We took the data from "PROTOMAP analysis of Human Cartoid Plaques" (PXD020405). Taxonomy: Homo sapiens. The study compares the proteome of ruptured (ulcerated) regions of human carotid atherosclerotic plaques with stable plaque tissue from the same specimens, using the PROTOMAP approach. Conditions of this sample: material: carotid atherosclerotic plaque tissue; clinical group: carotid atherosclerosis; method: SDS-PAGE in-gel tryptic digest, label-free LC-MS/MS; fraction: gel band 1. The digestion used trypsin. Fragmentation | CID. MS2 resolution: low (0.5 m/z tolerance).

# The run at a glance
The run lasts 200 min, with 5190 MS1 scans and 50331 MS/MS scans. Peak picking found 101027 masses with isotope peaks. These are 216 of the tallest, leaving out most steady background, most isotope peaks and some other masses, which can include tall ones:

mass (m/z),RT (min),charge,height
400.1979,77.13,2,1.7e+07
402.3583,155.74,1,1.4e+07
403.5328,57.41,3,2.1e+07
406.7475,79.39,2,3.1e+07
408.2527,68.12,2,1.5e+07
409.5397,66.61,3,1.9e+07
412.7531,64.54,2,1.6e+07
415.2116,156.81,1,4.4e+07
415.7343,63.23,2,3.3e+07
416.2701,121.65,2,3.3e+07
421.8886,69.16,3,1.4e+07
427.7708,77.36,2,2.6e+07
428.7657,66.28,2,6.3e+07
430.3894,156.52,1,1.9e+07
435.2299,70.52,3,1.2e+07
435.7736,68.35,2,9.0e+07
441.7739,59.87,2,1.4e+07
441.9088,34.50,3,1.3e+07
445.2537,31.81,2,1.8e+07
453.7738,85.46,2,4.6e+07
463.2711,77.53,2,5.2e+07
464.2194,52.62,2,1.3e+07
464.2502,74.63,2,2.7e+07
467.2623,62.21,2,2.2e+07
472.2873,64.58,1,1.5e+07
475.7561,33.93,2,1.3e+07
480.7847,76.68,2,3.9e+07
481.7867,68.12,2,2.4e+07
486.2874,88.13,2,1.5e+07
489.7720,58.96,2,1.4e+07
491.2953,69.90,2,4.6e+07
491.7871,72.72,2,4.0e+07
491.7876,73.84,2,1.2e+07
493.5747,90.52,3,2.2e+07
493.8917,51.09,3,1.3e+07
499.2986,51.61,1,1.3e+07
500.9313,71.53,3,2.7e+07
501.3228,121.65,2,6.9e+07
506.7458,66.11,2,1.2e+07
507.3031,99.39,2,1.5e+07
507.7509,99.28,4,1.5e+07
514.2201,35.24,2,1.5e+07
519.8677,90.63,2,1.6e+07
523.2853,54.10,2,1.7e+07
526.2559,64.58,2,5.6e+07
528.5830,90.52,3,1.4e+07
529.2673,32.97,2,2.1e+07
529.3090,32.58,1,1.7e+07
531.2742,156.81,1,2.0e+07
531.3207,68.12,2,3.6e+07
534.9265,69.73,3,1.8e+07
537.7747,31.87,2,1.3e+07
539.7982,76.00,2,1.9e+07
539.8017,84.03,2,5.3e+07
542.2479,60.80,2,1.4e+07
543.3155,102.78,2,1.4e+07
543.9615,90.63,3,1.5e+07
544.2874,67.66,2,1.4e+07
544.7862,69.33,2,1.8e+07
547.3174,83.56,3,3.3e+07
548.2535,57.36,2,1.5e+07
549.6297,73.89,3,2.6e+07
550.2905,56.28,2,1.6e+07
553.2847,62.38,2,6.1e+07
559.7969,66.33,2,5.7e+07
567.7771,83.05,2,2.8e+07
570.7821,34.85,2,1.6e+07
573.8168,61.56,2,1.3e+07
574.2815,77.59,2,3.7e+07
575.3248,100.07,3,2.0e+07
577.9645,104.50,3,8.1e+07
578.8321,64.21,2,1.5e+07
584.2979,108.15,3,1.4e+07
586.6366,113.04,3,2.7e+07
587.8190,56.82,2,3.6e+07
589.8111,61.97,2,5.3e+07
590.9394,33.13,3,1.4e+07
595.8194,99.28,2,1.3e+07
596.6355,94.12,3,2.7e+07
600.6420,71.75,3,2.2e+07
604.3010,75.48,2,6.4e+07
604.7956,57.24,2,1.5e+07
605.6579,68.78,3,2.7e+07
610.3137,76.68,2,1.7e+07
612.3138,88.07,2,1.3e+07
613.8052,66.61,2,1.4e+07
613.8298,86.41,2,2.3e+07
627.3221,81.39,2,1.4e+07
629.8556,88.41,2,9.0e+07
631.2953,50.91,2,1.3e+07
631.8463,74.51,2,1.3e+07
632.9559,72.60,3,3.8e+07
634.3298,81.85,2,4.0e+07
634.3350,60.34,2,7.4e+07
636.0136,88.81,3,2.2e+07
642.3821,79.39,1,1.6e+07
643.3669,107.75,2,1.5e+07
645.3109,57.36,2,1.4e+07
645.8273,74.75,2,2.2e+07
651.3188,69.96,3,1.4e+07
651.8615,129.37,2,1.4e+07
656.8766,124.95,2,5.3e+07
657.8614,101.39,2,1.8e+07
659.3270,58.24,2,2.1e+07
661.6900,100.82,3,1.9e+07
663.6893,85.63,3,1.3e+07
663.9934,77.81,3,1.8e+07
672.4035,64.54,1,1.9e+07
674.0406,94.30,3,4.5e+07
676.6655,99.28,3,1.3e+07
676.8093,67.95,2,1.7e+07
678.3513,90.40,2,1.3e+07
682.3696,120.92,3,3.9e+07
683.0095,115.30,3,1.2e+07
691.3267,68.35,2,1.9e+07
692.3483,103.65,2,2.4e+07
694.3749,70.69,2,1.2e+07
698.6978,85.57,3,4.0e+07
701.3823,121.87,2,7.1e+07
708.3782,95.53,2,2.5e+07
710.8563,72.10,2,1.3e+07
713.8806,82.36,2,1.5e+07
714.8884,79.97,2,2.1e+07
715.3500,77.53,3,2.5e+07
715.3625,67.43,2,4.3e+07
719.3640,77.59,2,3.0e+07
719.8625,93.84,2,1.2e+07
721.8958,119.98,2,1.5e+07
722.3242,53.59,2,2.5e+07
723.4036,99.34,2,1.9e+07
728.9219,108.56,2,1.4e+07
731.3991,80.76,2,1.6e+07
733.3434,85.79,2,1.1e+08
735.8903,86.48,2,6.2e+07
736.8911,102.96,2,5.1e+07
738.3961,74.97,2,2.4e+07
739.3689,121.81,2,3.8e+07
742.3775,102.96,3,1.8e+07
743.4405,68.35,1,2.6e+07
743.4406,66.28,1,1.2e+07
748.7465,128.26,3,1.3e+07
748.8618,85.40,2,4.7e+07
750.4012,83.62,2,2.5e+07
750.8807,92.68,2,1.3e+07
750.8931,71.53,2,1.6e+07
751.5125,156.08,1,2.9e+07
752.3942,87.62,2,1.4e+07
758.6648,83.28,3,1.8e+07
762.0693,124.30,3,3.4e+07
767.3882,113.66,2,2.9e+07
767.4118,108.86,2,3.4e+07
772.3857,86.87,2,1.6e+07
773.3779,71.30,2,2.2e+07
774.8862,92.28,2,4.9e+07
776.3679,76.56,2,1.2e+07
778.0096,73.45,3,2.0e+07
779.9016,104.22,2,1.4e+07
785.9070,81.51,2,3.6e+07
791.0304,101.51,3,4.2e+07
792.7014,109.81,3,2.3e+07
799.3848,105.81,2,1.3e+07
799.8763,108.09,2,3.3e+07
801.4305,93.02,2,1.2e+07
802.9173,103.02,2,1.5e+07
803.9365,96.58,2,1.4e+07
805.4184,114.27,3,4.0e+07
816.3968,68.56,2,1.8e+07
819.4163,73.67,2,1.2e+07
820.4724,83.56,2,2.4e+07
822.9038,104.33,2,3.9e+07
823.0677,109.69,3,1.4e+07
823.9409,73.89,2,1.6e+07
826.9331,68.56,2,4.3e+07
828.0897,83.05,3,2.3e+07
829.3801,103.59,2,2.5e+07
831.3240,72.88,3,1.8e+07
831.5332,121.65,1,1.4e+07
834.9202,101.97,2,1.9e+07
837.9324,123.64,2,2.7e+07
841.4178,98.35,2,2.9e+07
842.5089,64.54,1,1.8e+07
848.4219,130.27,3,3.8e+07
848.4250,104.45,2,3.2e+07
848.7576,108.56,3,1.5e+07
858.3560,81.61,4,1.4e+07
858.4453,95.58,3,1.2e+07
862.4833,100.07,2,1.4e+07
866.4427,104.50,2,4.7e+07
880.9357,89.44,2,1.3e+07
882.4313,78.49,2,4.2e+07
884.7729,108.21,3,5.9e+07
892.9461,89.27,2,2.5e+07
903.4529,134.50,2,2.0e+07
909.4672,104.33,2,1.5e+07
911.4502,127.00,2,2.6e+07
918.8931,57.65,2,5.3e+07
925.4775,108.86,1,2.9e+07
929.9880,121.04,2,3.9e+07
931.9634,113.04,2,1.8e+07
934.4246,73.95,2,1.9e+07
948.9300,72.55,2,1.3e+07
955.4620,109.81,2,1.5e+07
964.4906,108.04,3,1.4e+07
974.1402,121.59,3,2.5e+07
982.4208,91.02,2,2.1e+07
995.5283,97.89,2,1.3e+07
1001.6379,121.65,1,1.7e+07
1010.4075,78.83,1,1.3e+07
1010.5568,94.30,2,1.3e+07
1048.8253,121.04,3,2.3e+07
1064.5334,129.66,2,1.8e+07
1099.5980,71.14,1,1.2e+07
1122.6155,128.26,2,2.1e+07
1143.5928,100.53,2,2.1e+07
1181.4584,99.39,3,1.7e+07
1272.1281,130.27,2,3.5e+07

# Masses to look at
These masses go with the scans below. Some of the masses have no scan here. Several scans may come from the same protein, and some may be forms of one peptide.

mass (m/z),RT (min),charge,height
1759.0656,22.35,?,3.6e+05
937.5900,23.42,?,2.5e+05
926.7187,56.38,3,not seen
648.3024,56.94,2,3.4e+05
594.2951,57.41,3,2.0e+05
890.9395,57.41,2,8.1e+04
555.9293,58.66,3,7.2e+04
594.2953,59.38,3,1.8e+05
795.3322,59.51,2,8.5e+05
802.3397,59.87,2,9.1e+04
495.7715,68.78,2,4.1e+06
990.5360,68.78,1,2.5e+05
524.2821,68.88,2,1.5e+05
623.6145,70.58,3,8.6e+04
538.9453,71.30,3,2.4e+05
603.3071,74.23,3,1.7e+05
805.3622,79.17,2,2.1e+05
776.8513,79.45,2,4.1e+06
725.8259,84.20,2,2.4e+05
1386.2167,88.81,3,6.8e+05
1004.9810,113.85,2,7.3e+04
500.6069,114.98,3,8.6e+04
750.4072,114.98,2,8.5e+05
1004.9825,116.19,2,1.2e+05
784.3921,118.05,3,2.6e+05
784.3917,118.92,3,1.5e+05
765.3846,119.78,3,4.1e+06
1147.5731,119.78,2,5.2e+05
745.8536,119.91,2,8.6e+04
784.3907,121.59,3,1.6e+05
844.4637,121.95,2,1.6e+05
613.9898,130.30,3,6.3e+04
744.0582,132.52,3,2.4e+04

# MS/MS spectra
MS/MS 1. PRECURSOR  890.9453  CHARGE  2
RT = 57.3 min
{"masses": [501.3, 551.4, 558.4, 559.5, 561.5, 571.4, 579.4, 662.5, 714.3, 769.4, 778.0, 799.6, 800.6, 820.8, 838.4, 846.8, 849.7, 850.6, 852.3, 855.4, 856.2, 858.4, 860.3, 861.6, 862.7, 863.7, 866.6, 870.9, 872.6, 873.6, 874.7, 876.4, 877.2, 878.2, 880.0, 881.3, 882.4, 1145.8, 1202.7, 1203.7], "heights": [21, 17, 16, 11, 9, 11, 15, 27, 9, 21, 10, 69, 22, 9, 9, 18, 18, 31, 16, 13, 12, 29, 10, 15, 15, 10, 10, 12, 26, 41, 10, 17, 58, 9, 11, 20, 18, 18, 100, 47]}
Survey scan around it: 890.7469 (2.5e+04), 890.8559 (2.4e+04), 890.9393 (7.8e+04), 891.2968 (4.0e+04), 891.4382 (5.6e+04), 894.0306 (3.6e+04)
Fragment matches: a(5) 551.4, b(5)-H2O 561.5, b(5) 579.4, y(13)++ 778.0, y(10) 1202.7, y(10) 13C 1203.7
Sequence: LIQSHPE[Carbamidomethyl]SAEDLQEK
Confidence: 10%
Alternative assignments: LIQSHPESAED[Carbamidomethyl]LQEK, 10%; LIQSHPESAE[Carbamidomethyl]DLQEK, 10%; LIQSHPESAEDLQE[Carbamidomethyl]K, 5%
Source protein: Spectrin alpha chain, non-erythrocytic 1 (SPTAN1, Q13813), if the peptide is right

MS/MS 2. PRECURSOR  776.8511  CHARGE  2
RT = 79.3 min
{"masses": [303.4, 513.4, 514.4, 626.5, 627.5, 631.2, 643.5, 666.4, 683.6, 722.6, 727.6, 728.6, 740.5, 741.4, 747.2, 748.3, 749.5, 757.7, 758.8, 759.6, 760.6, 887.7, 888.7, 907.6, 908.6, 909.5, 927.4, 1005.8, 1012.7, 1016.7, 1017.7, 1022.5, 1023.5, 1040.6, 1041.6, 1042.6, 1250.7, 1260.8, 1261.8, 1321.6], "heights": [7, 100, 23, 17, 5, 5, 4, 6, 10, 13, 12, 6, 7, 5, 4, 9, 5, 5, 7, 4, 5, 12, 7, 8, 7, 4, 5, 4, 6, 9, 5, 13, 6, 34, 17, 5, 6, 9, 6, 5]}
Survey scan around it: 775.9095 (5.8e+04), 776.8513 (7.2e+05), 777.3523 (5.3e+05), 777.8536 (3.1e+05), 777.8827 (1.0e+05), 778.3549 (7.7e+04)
Fragment matches: y(3) 303.4, y(5) 513.4, y(5) 13C 514.4, y(6) 626.5, y(6) 13C 627.5, y(11)++ 631.2, b(5) 666.4, y(7) 727.6, y(7) 13C 728.6, y(8) 887.7, y(8) 13C 888.7, b(7) 927.4, y(9) 1016.7, y(9) 13C 1017.7, b(8)-H2O 1022.5, b(8)-H2O 13C 1023.5, b(8) 1040.6, b(8) 13C 1041.6, b(10) 1250.7, y(11) 1260.8, y(11) 13C 1261.8, b(11) 1321.6
Sequence: YEDEEC[Carbamidomethyl]TLPIAGR
Confidence: 99%
Alternative assignments: none in contention
Source protein: Fibrillin-1 (FBN1, P35555)

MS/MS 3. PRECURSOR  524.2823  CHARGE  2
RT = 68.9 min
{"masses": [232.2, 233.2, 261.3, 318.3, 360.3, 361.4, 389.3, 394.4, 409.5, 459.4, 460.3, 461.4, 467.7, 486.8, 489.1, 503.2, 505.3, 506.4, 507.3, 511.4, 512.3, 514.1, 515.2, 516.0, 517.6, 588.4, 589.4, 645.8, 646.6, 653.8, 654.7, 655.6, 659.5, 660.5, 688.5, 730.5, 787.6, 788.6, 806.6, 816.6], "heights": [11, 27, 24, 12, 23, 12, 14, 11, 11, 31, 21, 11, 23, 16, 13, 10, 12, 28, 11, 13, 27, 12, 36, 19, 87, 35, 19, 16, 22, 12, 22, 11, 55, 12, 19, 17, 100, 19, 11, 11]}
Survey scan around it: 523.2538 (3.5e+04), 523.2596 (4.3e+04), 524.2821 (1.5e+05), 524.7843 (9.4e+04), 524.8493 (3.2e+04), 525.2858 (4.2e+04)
Fragment matches: no assignments
Sequence: none found

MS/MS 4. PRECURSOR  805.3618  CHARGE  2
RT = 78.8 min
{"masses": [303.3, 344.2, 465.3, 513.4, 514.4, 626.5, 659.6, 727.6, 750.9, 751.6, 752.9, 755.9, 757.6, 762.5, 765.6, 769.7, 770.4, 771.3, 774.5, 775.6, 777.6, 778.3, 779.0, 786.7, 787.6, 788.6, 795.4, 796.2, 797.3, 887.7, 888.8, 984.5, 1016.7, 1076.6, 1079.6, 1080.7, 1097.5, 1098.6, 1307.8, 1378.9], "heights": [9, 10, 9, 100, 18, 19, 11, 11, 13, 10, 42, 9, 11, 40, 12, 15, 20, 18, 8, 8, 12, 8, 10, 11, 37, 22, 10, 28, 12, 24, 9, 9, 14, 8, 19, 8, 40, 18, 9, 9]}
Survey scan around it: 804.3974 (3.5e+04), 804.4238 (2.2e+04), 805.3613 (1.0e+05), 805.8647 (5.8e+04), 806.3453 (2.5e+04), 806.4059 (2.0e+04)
Fragment matches: y(3) 303.3, b(3) 465.3, y(5) 513.4, y(5) 13C 514.4, y(6) 626.5, y(11)++ 659.6, y(7) 727.6, y(8) 887.7, y(8) 13C 888.8, b(7) 984.5, y(9) 1016.7, b(8)-H2O 1079.6, b(8)-H2O 13C 1080.7, b(8) 1097.5, b(8) 13C 1098.6, b(10) 1307.8, b(11) 1378.9
Sequence: YED[Carbamidomethyl]EEC[Carbamidomethyl]TLPIAGR
Confidence: 45%
Alternative assignments: [Carbamidomethyl]-YEDEEC[Carbamidomethyl]TLPIAGR, 15%; YE[Carbamidomethyl]DEEC[Carbamidomethyl]TLPIAGR, 15%; YEDE[Carbamidomethyl]EC[Carbamidomethyl]TLPIAGR, 10%
Source protein: Fibrillin-1 (FBN1, P35555)

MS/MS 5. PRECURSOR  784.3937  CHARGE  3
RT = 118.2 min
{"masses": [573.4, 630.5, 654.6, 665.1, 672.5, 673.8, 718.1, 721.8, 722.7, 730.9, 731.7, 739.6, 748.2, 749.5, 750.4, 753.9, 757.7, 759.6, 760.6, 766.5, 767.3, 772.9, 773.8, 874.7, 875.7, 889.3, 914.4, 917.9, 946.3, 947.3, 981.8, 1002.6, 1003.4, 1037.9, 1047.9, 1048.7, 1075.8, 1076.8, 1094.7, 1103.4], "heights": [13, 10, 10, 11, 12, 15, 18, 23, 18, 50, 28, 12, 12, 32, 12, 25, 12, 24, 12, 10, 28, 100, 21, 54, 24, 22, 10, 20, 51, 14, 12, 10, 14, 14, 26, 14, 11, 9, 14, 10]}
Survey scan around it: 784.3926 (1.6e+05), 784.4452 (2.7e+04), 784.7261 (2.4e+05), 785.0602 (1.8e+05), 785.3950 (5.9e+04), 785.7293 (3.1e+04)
Fragment matches: y(5) 573.4, y(6) 672.5, b(13)++ 739.6, y(7) 759.6, y(7) 13C 760.6, y(8) 874.7, y(8) 13C 875.7, y(16)++ 889.3, y(17)++ 946.3, y(18)++ 1002.6
Sequence: EAFLNTEDKGD[Carbamidomethyl]SLDSVEALIK
Confidence: 30%
Alternative assignments: EAFLNTED[Carbamidomethyl]KGDSLDSVEALIK, 25%; EAFLNTE[Carbamidomethyl]DKGDSLDSVEALIK, 5%; EAFLNTEDKGDSLD[Carbamidomethyl]SVEALIK, 5%
Source protein: Spectrin alpha chain, non-erythrocytic 1 (SPTAN1, Q13813), if the peptide is right

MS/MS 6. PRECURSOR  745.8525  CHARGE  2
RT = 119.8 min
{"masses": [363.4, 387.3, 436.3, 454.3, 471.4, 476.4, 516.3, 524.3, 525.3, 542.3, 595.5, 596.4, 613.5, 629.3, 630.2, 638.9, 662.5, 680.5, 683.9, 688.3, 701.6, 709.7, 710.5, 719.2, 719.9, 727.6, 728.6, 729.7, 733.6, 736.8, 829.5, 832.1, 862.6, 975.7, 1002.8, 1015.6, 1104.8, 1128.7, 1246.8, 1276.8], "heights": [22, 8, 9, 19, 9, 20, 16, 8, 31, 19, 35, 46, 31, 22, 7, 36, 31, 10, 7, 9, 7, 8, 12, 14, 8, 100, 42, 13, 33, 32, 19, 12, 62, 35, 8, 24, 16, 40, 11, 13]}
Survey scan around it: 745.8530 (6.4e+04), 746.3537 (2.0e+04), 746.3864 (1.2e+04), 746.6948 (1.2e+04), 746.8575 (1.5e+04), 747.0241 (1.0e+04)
Fragment matches: y(3) 363.4, b(3) 387.3, y(4) 476.4, b(4) 516.3, b(5) 629.3, b(5) 13C 630.2, y(10)++ 638.9, y(5) 662.5, y(6) 733.6, precursor-H2O++ 736.8, b(7) 829.5, y(7) 862.6, y(8) 975.7, b(8) 1015.6, y(9) 1104.8, b(9) 1128.7, y(10) 1276.8
Sequence: DVD[Carbamidomethyl]EIEAWISEK
Confidence: 65%
Alternative assignments: DVDE[Carbamidomethyl]IEAWISEK, 5%
Source protein: Spectrin alpha chain, non-erythrocytic 1 (SPTAN1, Q13813), if the peptide is right

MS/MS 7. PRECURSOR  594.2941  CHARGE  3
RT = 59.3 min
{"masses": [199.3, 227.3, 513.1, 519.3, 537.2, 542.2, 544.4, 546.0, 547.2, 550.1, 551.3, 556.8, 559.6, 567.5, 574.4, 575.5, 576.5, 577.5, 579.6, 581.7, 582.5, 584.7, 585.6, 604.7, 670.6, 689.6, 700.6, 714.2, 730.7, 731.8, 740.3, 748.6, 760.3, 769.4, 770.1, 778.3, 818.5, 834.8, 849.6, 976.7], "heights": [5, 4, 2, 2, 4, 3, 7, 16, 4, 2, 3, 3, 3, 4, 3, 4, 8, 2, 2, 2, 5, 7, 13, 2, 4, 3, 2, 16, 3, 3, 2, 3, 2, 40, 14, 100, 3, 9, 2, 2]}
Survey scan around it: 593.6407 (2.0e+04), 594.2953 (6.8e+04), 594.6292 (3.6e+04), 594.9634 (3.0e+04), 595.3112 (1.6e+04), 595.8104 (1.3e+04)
Fragment matches: a(2) 199.3, b(2) 227.3, y(4) 574.4, b(5) 579.6, y(11)++ 670.6, y(12)++ 714.2, y(13)++ 778.3, y(6) 818.5, y(14)++ 834.8, y(8) 976.7
Sequence: LIQSHPESAEDLQE[Carbamidomethyl]K
Confidence: 55%
Alternative assignments: LIQSHPESAED[Carbamidomethyl]LQEK, 5%; LIQSHPESAE[Carbamidomethyl]DLQEK, 5%
Source protein: Spectrin alpha chain, non-erythrocytic 1 (SPTAN1, Q13813), if the peptide is right

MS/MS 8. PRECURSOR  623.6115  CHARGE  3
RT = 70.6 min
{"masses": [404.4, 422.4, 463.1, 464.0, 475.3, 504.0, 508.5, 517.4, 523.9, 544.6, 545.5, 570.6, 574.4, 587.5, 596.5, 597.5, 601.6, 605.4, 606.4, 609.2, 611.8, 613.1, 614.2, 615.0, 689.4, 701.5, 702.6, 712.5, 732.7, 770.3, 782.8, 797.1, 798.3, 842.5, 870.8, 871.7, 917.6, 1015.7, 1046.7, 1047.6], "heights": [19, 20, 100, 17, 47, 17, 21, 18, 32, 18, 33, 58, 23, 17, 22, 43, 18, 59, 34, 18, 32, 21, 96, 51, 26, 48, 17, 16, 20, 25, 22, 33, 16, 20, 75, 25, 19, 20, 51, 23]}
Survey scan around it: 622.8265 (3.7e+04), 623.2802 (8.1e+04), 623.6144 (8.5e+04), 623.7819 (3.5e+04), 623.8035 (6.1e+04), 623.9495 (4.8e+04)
Fragment matches: y(7)++ 422.4, b(10)-H2O++ 605.4, b(10)++ 614.2, y(6) 712.5, y(12)++ 732.7, b(13)++ 782.8, y(13)++ 797.1, y(14)++ 870.8
Sequence: KFEEFQTDMAAHEER as its M+1 isotope
Confidence: 55%
Alternative assignments: KFEEFQ[Deamidated]TDMAAHEER, 30%
Source protein: Spectrin alpha chain, non-erythrocytic 1 (SPTAN1, Q13813)

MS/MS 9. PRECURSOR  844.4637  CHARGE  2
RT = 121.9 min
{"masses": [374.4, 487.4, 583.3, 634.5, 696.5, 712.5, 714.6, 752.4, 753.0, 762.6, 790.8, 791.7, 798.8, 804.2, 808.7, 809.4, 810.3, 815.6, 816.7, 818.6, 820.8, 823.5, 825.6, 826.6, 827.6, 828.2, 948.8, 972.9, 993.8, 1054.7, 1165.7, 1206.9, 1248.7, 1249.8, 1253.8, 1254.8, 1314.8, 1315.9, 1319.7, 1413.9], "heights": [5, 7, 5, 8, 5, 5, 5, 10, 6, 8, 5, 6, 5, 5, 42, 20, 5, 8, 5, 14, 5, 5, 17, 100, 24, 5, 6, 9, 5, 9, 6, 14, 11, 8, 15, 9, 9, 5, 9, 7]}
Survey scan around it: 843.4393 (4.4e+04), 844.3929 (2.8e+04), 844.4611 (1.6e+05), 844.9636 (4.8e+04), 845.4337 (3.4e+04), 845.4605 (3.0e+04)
Fragment matches: y(3) 374.4, y(4) 487.4, y(5) 634.5, a(7) 712.5, y(12)++ 752.4, y(6) 762.6, y(7) 948.8, b(9) 1054.7, y(9) 1248.7, y(9) 13C 1249.8, b(11) 1314.8, b(11) 13C 1315.9, y(10) 1319.7, b(12) 1413.9
Sequence: LAALAD[Carbamidomethyl]QWQFLVQK
Confidence: 40%
Alternative assignments: none in contention
Source protein: Spectrin alpha chain, non-erythrocytic 1 (SPTAN1, Q13813), if the peptide is right

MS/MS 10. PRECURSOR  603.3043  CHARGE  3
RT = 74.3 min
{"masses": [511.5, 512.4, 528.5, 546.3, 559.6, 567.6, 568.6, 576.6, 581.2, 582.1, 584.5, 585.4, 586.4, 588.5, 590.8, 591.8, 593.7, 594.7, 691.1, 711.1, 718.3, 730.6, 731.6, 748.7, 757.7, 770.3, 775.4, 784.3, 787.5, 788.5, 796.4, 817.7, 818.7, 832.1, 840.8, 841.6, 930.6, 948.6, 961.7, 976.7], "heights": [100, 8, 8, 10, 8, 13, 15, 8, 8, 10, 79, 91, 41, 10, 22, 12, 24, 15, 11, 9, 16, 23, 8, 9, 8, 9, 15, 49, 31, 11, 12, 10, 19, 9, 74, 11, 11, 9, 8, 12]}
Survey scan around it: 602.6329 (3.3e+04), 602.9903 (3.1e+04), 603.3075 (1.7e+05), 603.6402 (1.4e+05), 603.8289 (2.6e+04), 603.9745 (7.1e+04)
Fragment matches: b(9)++ 511.5, y(10)++ 593.7, b(12)++ 711.1, y(6) 787.5, b(14)++ 817.7
Sequence: MTELFQSLAD[Carbamidomethyl]LNNVR
Confidence: 30%
Alternative assignments: KLADDEDYKDIQNLK, 20%
Source protein: Utrophin (UTRN, P46939), if the peptide is right

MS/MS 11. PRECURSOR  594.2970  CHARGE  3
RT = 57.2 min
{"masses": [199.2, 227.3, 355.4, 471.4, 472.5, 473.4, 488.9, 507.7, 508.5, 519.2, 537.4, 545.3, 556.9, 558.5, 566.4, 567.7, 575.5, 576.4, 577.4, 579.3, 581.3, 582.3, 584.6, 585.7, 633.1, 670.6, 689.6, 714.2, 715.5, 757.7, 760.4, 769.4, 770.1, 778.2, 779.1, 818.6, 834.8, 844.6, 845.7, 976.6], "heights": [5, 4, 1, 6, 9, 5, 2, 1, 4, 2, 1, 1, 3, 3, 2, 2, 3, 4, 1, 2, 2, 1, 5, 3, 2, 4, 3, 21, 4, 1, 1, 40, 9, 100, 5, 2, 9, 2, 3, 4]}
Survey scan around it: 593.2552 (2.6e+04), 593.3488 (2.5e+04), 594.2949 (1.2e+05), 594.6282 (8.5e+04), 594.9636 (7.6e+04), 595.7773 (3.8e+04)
Fragment matches: a(2) 199.2, b(2) 227.3, y(13)+++ 519.2, y(14)+++ 556.9, b(10)++ 575.5, y(11)++ 670.6, b(12)++ 689.6, y(12)++ 714.2, y(13)++ 778.2, y(6) 818.6, y(14)++ 834.8, y(8) 976.6
Sequence: LIQSHPESAE[Carbamidomethyl]DLQEK
Confidence: 30%
Alternative assignments: LIQSHPESAED[Carbamidomethyl]LQEK, 30%; LIQSHPESAEDLQE[Carbamidomethyl]K, 10%
Source protein: Spectrin alpha chain, non-erythrocytic 1 (SPTAN1, Q13813), if the peptide is right

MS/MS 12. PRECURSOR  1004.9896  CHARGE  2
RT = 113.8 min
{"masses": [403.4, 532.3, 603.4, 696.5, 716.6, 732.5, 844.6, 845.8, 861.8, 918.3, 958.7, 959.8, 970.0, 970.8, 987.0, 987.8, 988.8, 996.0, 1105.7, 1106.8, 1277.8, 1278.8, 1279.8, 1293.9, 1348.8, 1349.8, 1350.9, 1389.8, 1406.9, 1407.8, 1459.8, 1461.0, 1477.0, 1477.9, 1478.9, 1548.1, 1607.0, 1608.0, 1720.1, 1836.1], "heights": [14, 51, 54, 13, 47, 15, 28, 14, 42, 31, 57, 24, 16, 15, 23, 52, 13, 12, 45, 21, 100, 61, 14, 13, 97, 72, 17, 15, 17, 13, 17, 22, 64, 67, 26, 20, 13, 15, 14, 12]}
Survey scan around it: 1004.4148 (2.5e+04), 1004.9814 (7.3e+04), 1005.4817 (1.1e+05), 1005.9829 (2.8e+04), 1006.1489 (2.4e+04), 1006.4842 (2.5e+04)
Fragment matches: y(3) 403.4, y(4) 532.3, y(5) 603.4, y(6) 716.6, b(8) 732.5, y(7) 844.6, y(7) 13C 845.8, y(15)++ 861.8, y(16)++ 918.3, y(8) 958.7, y(8) 13C 959.8, precursor-H2O++ 996.0, y(9) 1105.7, y(9) 13C 1106.8, y(10) 1277.8, y(10) 13C 1278.8, b(12) 1293.9, y(11) 1348.8, y(11) 13C 1349.8, b(13)-NH3 1389.8, b(13) 1406.9, b(13) 13C 1407.8, b(14)-H2O or y(12)-NH3 1459.8, b(14)-NH3 1461.0, y(12) 1477.0, b(14) 1477.9, b(14) 13C 1478.9, y(13) 1548.1, b(15) 1607.0, b(15) 13C 1608.0, b(16) 1720.1
Sequence: SSLSSAQAD[Carbamidomethyl]FNQLAELDR
Confidence: 90%
Alternative assignments: none in contention
Source protein: Spectrin alpha chain, non-erythrocytic 1 (SPTAN1, Q13813)

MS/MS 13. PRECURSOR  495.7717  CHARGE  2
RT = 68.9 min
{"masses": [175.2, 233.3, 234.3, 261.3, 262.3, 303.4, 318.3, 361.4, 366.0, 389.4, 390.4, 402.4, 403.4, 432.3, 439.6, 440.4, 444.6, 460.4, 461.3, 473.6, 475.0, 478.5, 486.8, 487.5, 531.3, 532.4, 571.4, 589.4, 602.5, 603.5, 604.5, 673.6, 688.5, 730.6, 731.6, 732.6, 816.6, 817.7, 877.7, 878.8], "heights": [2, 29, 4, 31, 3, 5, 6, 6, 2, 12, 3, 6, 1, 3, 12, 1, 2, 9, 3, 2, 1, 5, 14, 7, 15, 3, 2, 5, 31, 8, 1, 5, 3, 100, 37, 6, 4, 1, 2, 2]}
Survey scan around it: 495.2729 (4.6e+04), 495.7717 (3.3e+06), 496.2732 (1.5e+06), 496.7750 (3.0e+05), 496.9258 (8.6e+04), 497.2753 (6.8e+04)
Fragment matches: a(2) 233.3, b(2) 261.3, y(2) 303.4, b(3) 318.3, a(4) 361.4, y(7)++ 366.0, b(4) 389.4, b(4) 13C 390.4, y(3) 402.4, y(3) 13C 403.4, a(5) 432.3, y(8)++ 439.6, b(5) 460.4, b(5) 13C 461.3, precursor-H2O++ 486.8, y(4) 531.3, y(4) 13C 532.4, b(6)-H2O 571.4, b(6) 589.4, y(5) 602.5, y(5) 13C 603.5, y(6) 673.6, b(7) 688.5, y(7) 730.6, y(7) 13C 731.6, b(8) 816.6, b(8) 13C 817.7, y(8) 877.7, y(8) 13C 878.8
Sequence: LFGAAEVQR
Confidence: 99%
Alternative assignments: none in contention
Source protein: Spectrin alpha chain, non-erythrocytic 1 (SPTAN1, Q13813)

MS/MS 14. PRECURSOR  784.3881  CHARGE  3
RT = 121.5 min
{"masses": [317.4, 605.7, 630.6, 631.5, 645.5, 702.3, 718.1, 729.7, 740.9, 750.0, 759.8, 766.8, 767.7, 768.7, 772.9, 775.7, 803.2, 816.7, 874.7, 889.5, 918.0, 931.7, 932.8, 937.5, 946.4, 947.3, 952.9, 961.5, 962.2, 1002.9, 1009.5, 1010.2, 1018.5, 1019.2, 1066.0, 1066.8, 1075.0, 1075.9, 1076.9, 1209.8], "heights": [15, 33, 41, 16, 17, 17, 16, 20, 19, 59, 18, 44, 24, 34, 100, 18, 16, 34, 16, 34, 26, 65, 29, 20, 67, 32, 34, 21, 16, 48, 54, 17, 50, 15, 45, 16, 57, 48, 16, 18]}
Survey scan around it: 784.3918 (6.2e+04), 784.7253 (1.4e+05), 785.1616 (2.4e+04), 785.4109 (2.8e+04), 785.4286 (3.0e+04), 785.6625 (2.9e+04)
Fragment matches: no assignments
Sequence: no reliable match

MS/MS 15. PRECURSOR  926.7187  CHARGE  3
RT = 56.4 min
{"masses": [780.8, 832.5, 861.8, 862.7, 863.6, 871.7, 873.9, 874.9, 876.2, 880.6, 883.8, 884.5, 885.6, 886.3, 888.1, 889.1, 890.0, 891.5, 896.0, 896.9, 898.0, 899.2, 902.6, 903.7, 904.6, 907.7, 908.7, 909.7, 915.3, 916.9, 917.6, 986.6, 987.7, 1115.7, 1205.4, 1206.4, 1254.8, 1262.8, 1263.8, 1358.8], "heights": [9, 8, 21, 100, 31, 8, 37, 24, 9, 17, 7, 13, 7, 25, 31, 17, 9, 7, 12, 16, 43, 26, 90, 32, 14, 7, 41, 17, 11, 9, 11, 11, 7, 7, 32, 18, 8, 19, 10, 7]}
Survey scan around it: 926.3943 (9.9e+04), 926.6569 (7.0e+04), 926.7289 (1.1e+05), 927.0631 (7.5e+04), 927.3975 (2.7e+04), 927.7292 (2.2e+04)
Fragment matches: y(14)++ 832.5, y(8)-H2O 884.5, y(8)-H2O 13C 885.6, y(15)++ 896.9, y(8) 902.6, y(8) 13C 903.7, y(21)++ 1205.4
Sequence: RPDGEGC[Carbamidomethyl]VDEN[Deamidated]EC[Carbamidomethyl]QTKPGIC[Carbamidomethyl]ENGR
Confidence: 30%
Alternative assignments: RPDGEGC[Carbamidomethyl]VDENEC[Carbamidomethyl]QTKPGIC[Carbamidomethyl]EN[Deamidated]GR, 25%; RPDGEGC[Carbamidomethyl]VDENEC[Carbamidomethyl]Q[Deamidated]TKPGIC[Carbamidomethyl]ENGR, 25%
Source protein: Fibrillin-1 (FBN1, P35555), if the peptide is right

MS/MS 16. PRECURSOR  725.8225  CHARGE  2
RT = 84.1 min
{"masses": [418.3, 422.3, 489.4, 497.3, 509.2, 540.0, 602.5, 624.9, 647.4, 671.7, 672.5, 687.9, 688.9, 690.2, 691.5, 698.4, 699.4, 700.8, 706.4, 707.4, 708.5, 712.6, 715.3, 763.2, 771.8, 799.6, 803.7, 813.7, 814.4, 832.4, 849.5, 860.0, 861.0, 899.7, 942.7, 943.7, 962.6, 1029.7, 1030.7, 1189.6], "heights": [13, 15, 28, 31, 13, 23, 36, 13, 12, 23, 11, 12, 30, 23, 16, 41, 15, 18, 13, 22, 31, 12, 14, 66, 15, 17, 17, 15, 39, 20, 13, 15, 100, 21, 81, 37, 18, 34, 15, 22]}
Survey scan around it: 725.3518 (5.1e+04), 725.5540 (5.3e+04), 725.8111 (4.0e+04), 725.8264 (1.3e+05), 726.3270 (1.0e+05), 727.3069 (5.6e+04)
Fragment matches: b(3) 422.3, y(5) 489.4, b(4) 509.2, y(6) 602.5, b(7) 849.5, y(9) 942.7, y(9) 13C 943.7, b(8) 962.6, y(10) 1029.7, y(10) 13C 1030.7, y(11) 1189.6
Sequence: C[Propionamide]SC[Carbamidomethyl]SPGWIGDGIK
Confidence: 40%
Alternative assignments: none in contention
Source protein: Fibrillin-1 (FBN1, P35555), if the peptide is right

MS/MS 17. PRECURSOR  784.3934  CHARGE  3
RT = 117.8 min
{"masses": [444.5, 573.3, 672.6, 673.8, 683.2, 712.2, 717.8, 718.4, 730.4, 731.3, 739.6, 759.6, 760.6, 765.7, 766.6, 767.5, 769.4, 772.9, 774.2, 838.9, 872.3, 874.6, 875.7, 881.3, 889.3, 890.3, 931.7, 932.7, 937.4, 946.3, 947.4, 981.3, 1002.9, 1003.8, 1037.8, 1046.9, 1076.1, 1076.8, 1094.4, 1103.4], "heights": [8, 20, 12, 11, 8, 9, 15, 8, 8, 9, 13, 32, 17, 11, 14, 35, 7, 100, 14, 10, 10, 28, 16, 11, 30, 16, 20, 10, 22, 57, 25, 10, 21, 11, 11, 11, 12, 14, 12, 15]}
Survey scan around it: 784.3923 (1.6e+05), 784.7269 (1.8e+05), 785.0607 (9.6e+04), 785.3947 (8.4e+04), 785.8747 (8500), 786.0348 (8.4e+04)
Fragment matches: y(4) 444.5, y(5) 573.3, y(6) 672.6, b(12)++ 683.2, b(13)++ 739.6, y(7) 759.6, y(7) 13C 760.6, y(14)++ 774.2, y(15)++ 838.9, y(8) 874.6, y(8) 13C 875.7, y(16)++ 889.3, y(17)++ 946.3, y(18)++ 1002.9, b(19)-H2O++ 1037.8, b(19)++ 1046.9, y(19)++ 1076.1
Sequence: EAFLNTEDKGD[Carbamidomethyl]SLDSVEALIK
Confidence: 25%
Alternative assignments: EAFLNTED[Carbamidomethyl]KGDSLDSVEALIK, 25%; EAFLNTE[Carbamidomethyl]DKGDSLDSVEALIK, 10%; EAFLNTEDKGDSLD[Carbamidomethyl]SVEALIK, 5%
Source protein: Spectrin alpha chain, non-erythrocytic 1 (SPTAN1, Q13813), if the peptide is right

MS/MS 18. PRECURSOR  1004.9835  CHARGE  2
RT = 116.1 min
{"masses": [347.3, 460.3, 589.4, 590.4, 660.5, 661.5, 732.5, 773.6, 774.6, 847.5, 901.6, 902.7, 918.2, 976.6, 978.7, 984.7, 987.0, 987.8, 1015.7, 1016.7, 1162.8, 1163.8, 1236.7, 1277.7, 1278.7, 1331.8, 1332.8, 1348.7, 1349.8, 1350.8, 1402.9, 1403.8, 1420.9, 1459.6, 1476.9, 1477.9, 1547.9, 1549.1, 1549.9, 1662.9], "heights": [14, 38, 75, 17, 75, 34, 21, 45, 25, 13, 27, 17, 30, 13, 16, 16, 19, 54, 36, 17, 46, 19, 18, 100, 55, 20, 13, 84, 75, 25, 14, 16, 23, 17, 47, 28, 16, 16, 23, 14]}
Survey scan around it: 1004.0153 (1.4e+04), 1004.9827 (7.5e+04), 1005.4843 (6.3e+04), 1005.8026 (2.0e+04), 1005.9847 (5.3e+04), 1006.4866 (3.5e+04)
Same precursor as scan 12, but 2 min later. A modification may sit on another residue here, which would move the fragments between the two sites. Shared peaks include scan 12's b(8), y(10), y(11), y(12), y(13) and y(16)++.
Fragment matches: y(2) 347.3, y(3) 460.3, y(4) 589.4, y(4) 13C 590.4, y(5) 660.5, b(8) 732.5, y(6) 773.6, y(6) 13C 774.6, b(9) 847.5, y(7) 901.6, y(7) 13C 902.7, y(16)++ 918.2, b(10)-H2O 976.6, y(8) 1015.7, y(8) 13C 1016.7, y(9) 1162.8, y(9) 13C 1163.8, b(12) 1236.7, y(10) 1277.7, y(10) 13C 1278.7, b(13)-H2O or y(11)-NH3 1331.8, y(11) 1348.7, b(14)-H2O 1402.9, b(14)-NH3 1403.8, b(14) 1420.9, y(12) 1476.9, y(12) 13C 1477.9, y(13) 1547.9, y(13) 13C 1549.1, b(15) 1549.9, b(16) 1662.9
Sequence: SSLSSAQADFNQLAELD[Carbamidomethyl]R
Confidence: 70%
Alternative assignments: none in contention
Source protein: Spectrin alpha chain, non-erythrocytic 1 (SPTAN1, Q13813), if the peptide is right

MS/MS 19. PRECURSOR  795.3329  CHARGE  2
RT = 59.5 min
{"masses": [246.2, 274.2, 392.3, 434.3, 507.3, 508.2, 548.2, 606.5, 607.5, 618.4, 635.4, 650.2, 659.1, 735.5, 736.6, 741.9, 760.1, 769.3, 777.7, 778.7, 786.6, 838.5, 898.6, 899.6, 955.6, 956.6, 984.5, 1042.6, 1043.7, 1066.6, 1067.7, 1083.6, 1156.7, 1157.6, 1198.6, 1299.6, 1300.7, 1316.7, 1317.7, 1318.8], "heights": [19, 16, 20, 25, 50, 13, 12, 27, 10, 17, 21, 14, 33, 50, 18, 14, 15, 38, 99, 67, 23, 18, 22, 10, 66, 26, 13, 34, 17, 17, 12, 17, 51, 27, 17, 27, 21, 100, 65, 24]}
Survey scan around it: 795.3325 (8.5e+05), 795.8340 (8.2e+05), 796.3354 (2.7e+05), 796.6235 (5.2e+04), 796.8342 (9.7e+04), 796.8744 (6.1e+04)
Fragment matches: a(2) 246.2, b(2) 274.2, y(4) 392.3, b(3) 434.3, y(5) 507.3, y(5) 13C 508.2, b(4) 548.2, y(6) 606.5, y(6) 13C 607.5, b(5)-NH3 618.4, b(5) 635.4, y(12)++ 659.1, y(7) 735.5, y(7) 13C 736.6, precursor-H2O++ 786.6, b(7)-NH3 838.5, y(8) 898.6, y(8) 13C 899.6, y(9) 955.6, y(9) 13C 956.6, b(8) 984.5, y(10) 1042.6, y(10) 13C 1043.7, b(9)-NH3 1066.6, b(9)-NH3 13C 1067.7, b(9) 1083.6, y(11) 1156.7, y(11) 13C 1157.6, b(10) 1198.6, y(12)-NH3 1299.6, y(12)-NH3 13C 1300.7, y(12) 1316.7, y(12) 13C 1317.7
Sequence: C[Carbamidomethyl]IC[Carbamidomethyl]NSGYEVDSTGK
Confidence: 99%
Alternative assignments: none in contention
Source protein: Fibrillin-1 (FBN1, P35555)

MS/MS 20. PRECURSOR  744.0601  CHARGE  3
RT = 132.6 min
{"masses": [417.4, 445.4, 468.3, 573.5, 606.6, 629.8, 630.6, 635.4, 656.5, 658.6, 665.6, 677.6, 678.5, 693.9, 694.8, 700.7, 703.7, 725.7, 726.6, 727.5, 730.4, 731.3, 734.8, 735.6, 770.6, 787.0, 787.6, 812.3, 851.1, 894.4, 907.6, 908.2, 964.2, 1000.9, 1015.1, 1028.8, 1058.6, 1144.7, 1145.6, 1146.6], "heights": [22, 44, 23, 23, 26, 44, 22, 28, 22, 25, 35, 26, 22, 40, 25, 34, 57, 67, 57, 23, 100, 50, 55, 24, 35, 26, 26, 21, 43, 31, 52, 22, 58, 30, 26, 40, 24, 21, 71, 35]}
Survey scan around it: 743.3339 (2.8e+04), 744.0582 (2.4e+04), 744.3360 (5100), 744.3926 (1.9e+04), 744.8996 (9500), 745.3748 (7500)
Fragment matches: no assignments
Sequence: unidentified

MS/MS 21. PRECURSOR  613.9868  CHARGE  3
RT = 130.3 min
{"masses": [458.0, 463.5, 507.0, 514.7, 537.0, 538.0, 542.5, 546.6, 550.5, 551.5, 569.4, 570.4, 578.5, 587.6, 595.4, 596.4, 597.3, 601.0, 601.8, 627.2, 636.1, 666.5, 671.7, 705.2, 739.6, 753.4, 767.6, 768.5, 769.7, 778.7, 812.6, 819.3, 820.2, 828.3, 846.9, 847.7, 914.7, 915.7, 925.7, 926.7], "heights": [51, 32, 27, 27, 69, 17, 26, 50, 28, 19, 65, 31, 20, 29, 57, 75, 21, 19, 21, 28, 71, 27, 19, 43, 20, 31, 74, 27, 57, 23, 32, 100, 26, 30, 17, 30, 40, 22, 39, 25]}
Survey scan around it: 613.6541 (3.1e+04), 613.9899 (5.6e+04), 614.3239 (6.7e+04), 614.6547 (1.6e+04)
Fragment matches: y(7)++ 458.0, b(9)++ 463.5, y(8)++ 514.7, b(10)++ 537.0, b(6) 569.4, b(6) 13C 570.4, y(9)++ or b(11)-H2O++ 578.5, b(11)++ 587.6, y(10)-H2O++ 627.2, y(10)++ 636.1, y(5) 666.5, y(6) 767.6, y(6) 13C 768.5, y(13)++ 778.7, b(8) 812.6, y(14)++ 828.3, y(7) 914.7, y(7) 13C 915.7, b(9) 925.7, b(9) 13C 926.7
Sequence: ALVEGVDQLFTDYQIK as its M+1 isotope
Confidence: 70%
Alternative assignments: ALVEGVDQ[Deamidated]LFTDYQIK, 10%
Source protein: Complement C5 (C5, P01031), if the peptide is right

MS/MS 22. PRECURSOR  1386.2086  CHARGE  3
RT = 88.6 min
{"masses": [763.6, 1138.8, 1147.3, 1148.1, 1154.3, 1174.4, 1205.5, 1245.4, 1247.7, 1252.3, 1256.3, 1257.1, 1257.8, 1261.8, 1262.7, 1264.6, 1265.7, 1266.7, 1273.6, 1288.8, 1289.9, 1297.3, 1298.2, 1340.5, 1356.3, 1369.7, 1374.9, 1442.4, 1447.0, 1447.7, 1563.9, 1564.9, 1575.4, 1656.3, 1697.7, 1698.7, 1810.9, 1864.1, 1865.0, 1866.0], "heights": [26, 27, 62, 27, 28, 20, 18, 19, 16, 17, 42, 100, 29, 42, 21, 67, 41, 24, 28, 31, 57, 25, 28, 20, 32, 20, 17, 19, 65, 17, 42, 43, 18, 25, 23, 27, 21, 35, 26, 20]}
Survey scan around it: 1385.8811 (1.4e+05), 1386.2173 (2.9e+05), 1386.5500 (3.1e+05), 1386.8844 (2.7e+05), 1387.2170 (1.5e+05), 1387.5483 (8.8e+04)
Fragment matches: no assignments
Sequence: not identified

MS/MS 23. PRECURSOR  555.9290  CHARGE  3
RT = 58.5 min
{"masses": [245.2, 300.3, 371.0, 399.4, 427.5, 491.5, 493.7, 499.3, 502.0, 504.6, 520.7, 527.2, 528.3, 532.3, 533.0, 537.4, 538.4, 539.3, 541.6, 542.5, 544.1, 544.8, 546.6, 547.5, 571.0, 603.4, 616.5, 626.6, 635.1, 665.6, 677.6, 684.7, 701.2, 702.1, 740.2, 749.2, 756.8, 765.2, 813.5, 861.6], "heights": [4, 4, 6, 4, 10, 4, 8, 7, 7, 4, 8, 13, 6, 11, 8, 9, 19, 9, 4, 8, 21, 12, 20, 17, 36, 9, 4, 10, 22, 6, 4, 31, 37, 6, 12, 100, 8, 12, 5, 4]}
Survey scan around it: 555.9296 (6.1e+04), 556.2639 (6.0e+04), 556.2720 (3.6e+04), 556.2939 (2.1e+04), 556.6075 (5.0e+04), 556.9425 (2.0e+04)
Fragment matches: y(6)++ 371.0, y(7)++ 427.5, y(9)++ 527.2, y(4) 532.3, y(5) 603.4, y(11)++ 665.6, y(12)++ 701.2, y(6) 740.2, y(13)++ 765.2, b(7) 813.5
Sequence: HQAFEAELHANAD[Carbamidomethyl]R
Confidence: 55%
Alternative assignments: HQAFEAELH[Carbamidomethyl]ANADR, 15%
Source protein: Spectrin alpha chain, non-erythrocytic 1 (SPTAN1, Q13813), if the peptide is right

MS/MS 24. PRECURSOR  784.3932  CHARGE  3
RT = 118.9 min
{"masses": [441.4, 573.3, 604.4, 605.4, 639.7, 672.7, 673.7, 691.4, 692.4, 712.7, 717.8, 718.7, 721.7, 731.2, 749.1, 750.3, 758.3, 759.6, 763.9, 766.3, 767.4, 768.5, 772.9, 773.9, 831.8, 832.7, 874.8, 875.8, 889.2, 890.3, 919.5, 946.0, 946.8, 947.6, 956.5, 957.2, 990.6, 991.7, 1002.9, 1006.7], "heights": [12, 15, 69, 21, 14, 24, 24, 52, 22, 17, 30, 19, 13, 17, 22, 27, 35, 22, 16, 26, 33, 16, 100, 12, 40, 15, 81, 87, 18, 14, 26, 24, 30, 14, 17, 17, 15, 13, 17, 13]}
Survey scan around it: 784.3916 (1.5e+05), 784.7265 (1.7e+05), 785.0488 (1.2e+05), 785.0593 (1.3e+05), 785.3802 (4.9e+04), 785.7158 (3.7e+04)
Fragment matches: b(11)++ 639.7, y(6) 672.7, y(7) 759.6, b(15)-H2O++ 831.8, y(8) 874.8, y(16)++ 889.2, y(18)++ 1002.9
Sequence: EAFLNTED[Carbamidomethyl]KGDSLDSVEALIK
Confidence: 15%
Alternative assignments: EAFLNTEDKGD[Carbamidomethyl]SLDSVEALIK, 15%
Source protein: Spectrin alpha chain, non-erythrocytic 1 (SPTAN1, Q13813), if the peptide is right

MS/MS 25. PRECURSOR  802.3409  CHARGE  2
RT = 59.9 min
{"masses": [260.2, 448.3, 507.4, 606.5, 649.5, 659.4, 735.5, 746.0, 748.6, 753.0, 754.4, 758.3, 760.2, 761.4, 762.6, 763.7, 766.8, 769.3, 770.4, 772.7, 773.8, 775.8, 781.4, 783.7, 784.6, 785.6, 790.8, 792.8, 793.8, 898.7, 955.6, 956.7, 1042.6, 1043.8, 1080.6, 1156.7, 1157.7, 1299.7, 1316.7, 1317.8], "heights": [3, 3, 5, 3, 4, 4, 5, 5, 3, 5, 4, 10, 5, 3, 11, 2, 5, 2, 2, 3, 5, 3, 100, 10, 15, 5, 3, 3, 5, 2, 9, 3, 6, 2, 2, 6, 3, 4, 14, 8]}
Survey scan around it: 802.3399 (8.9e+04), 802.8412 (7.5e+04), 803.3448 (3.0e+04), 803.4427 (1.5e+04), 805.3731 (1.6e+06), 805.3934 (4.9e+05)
Relative to scan 19, the neutral mass is about 14.02 Da heavier. Shared peaks include scan 19's y(5), y(6), y(7), y(8), y(9), y(10), y(11) and y(12). Moved by the same mass: that scan's b(3) to 448.3, b(5) to 649.5.
Fragment matches: a(2) 260.2, b(3) 448.3, y(5) 507.4, y(6) 606.5, b(5) 649.5, y(7) 735.5, y(8) 898.7, y(9) 955.6, y(9) 13C 956.7, y(10) 1042.6, y(10) 13C 1043.8, b(9)-NH3 1080.6, y(11) 1156.7, y(11) 13C 1157.7, y(12) 1316.7, y(12) 13C 1317.8
Sequence: C[Propionamide]IC[Carbamidomethyl]NSGYEVDSTGK
Confidence: 75%
Alternative assignments: none in contention
Source protein: Fibrillin-1 (FBN1, P35555), if the peptide is right

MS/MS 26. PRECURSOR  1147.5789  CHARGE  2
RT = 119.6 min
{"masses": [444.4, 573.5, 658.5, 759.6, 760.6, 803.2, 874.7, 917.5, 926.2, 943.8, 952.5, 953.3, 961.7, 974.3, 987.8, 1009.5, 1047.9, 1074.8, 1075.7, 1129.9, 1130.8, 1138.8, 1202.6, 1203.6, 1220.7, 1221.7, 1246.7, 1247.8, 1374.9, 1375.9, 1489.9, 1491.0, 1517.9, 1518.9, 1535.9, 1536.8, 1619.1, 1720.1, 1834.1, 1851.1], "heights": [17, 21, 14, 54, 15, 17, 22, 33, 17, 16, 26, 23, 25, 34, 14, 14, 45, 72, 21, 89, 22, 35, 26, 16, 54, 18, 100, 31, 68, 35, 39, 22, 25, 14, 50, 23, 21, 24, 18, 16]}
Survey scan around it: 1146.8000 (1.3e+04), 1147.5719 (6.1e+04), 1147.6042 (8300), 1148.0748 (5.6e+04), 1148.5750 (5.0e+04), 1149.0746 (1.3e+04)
Fragment matches: y(4) 444.4, y(5) 573.5, b(6)-H2O 658.5, y(7) 759.6, y(7) 13C 760.6, b(15)-H2O++ 803.2, y(8) 874.7, y(17)++ 917.5, b(17)++ 926.2, b(18)++ 961.7, y(18)++ 974.3, y(9) 987.8, y(19)++ 1047.9, y(10) 1074.8, y(10) 13C 1075.7, precursor-H2O++ 1138.8, b(11)-H2O 1202.6, b(11) 1220.7, b(11) 13C 1221.7, y(12) 1246.7, y(12) 13C 1247.8, y(13) 1374.9, y(13) 13C 1375.9, y(14) 1489.9, y(14) 13C 1491.0, b(14)-H2O 1517.9, b(14)-H2O 13C 1518.9, b(14) 1535.9, b(14) 13C 1536.8, y(15) 1619.1, y(16) 1720.1, y(17) 1834.1, b(17) 1851.1
Sequence: EAFLNTEDKGDSLDSVEALIK
Confidence: 99%
Alternative assignments: none in contention
Source protein: Spectrin alpha chain, non-erythrocytic 1 (SPTAN1, Q13813)

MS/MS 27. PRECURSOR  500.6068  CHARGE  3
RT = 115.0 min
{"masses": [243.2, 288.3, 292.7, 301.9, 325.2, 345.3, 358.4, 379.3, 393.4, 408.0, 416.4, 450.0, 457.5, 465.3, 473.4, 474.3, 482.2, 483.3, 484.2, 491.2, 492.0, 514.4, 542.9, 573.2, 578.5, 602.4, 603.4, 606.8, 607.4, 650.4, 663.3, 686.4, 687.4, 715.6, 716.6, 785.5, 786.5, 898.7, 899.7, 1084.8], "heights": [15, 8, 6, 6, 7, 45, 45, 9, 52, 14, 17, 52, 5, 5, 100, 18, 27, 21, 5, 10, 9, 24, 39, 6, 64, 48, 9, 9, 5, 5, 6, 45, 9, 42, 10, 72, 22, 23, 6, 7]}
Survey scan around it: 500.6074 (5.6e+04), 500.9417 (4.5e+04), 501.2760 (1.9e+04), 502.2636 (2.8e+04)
Fragment matches: b(2) 243.2, y(2) 288.3, b(5)++ 301.9, b(6)++ or b(3) 358.4, y(6)++ 393.4, y(3) 416.4, y(7)++ 450.0, b(4) 473.4, b(4) 13C 474.3, y(8)++ 514.4, b(9)++ 542.9, b(5) 602.4, b(5) 13C 603.4, b(10)++ 606.8, b(11)++ 663.3, b(6) 715.6, b(6) 13C 716.6, y(6) 785.5, y(6) 13C 786.5, y(7) 898.7, y(7) 13C 899.7, b(9) 1084.8
Sequence: NKDDELRVNQLR
Confidence: 90%
Alternative assignments: none in contention
Source protein: GDP-Man:Man(3)GlcNAc(2)-PP-Dol alpha-1,2-mannosyltransferase (ALG11, Q2TAA5)

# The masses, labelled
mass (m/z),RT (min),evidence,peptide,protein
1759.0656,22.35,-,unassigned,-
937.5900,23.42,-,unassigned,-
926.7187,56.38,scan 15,RPDGEGC[Carbamidomethyl]VDEN[Deamidated]EC[Carbamidomethyl]QTKPGIC[Carbamidomethyl]ENGR (only a guess),"FBN1, if the peptide is right"
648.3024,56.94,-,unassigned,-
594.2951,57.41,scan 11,LIQSHPESAE[Carbamidomethyl]DLQEK (only a guess),"SPTAN1, if the peptide is right"
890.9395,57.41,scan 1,LIQSHPE[Carbamidomethyl]SAEDLQEK (only a guess),"SPTAN1, if the peptide is right"
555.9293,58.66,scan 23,HQAFEAELHANAD[Carbamidomethyl]R (uncertain),"SPTAN1, if the peptide is right"
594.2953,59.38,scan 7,LIQSHPESAEDLQE[Carbamidomethyl]K (uncertain),"SPTAN1, if the peptide is right"
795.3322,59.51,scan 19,C[Carbamidomethyl]IC[Carbamidomethyl]NSGYEVDSTGK,FBN1
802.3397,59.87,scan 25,C[Propionamide]IC[Carbamidomethyl]NSGYEVDSTGK (uncertain),"FBN1, if the peptide is right"
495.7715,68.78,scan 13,LFGAAEVQR,SPTAN1
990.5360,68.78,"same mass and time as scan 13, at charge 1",LFGAAEVQR,SPTAN1
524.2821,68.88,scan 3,unassigned,-
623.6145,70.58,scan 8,KFEEFQTDMAAHEER as its M+1 isotope (uncertain),SPTAN1
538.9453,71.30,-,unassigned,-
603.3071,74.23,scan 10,MTELFQSLAD[Carbamidomethyl]LNNVR (only a guess),"UTRN, if the peptide is right"
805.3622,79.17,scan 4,YED[Carbamidomethyl]EEC[Carbamidomethyl]TLPIAGR (site uncertain),FBN1
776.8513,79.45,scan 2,YEDEEC[Carbamidomethyl]TLPIAGR,FBN1
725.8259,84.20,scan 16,C[Propionamide]SC[Carbamidomethyl]SPGWIGDGIK (only a guess),"FBN1, if the peptide is right"
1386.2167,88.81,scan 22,unassigned,-
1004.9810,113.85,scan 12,SSLSSAQAD[Carbamidomethyl]FNQLAELDR,SPTAN1
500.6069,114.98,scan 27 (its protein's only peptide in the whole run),NKDDELRVNQLR,ALG11 (rests on one peptide)
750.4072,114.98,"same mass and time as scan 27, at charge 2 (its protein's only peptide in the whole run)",NKDDELRVNQLR,ALG11 (rests on one peptide)
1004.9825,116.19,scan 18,SSLSSAQADFNQLAELD[Carbamidomethyl]R (uncertain),"SPTAN1, if the peptide is right"
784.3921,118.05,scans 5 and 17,EAFLNTEDKGD[Carbamidomethyl]SLDSVEALIK (only a guess),"SPTAN1, if the peptide is right"
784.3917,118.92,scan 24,EAFLNTED[Carbamidomethyl]KGDSLDSVEALIK (only a guess),"SPTAN1, if the peptide is right"
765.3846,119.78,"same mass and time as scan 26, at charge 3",EAFLNTEDKGDSLDSVEALIK,SPTAN1
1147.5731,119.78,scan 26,EAFLNTEDKGDSLDSVEALIK,SPTAN1
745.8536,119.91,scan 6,DVD[Carbamidomethyl]EIEAWISEK (uncertain),"SPTAN1, if the peptide is right"
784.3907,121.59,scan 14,unassigned,-
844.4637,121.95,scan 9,LAALAD[Carbamidomethyl]QWQFLVQK (only a guess),"SPTAN1, if the peptide is right"
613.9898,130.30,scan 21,ALVEGVDQLFTDYQIK as its M+1 isotope (uncertain),"C5, if the peptide is right"
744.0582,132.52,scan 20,unassigned,-

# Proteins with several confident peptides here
- Scans 2, 4 and 19: 2 peptides of Fibrillin-1 (FBN1, P35555). These scans cover residues 748-761 and 962-974 of its 2871 residues. Scans 15, 16 and 25 may belong here too.
- Scans 8, 12, 13 and 26: 4 peptides of Spectrin alpha chain, non-erythrocytic 1 (SPTAN1, Q13813). These scans cover residues 190-204, 251-259, 1465-1485 and 2138-2155 of its 2472 residues. Scans 1, 5, 6, 7, 9, 11, 17, 18, 23 and 24 may belong here too.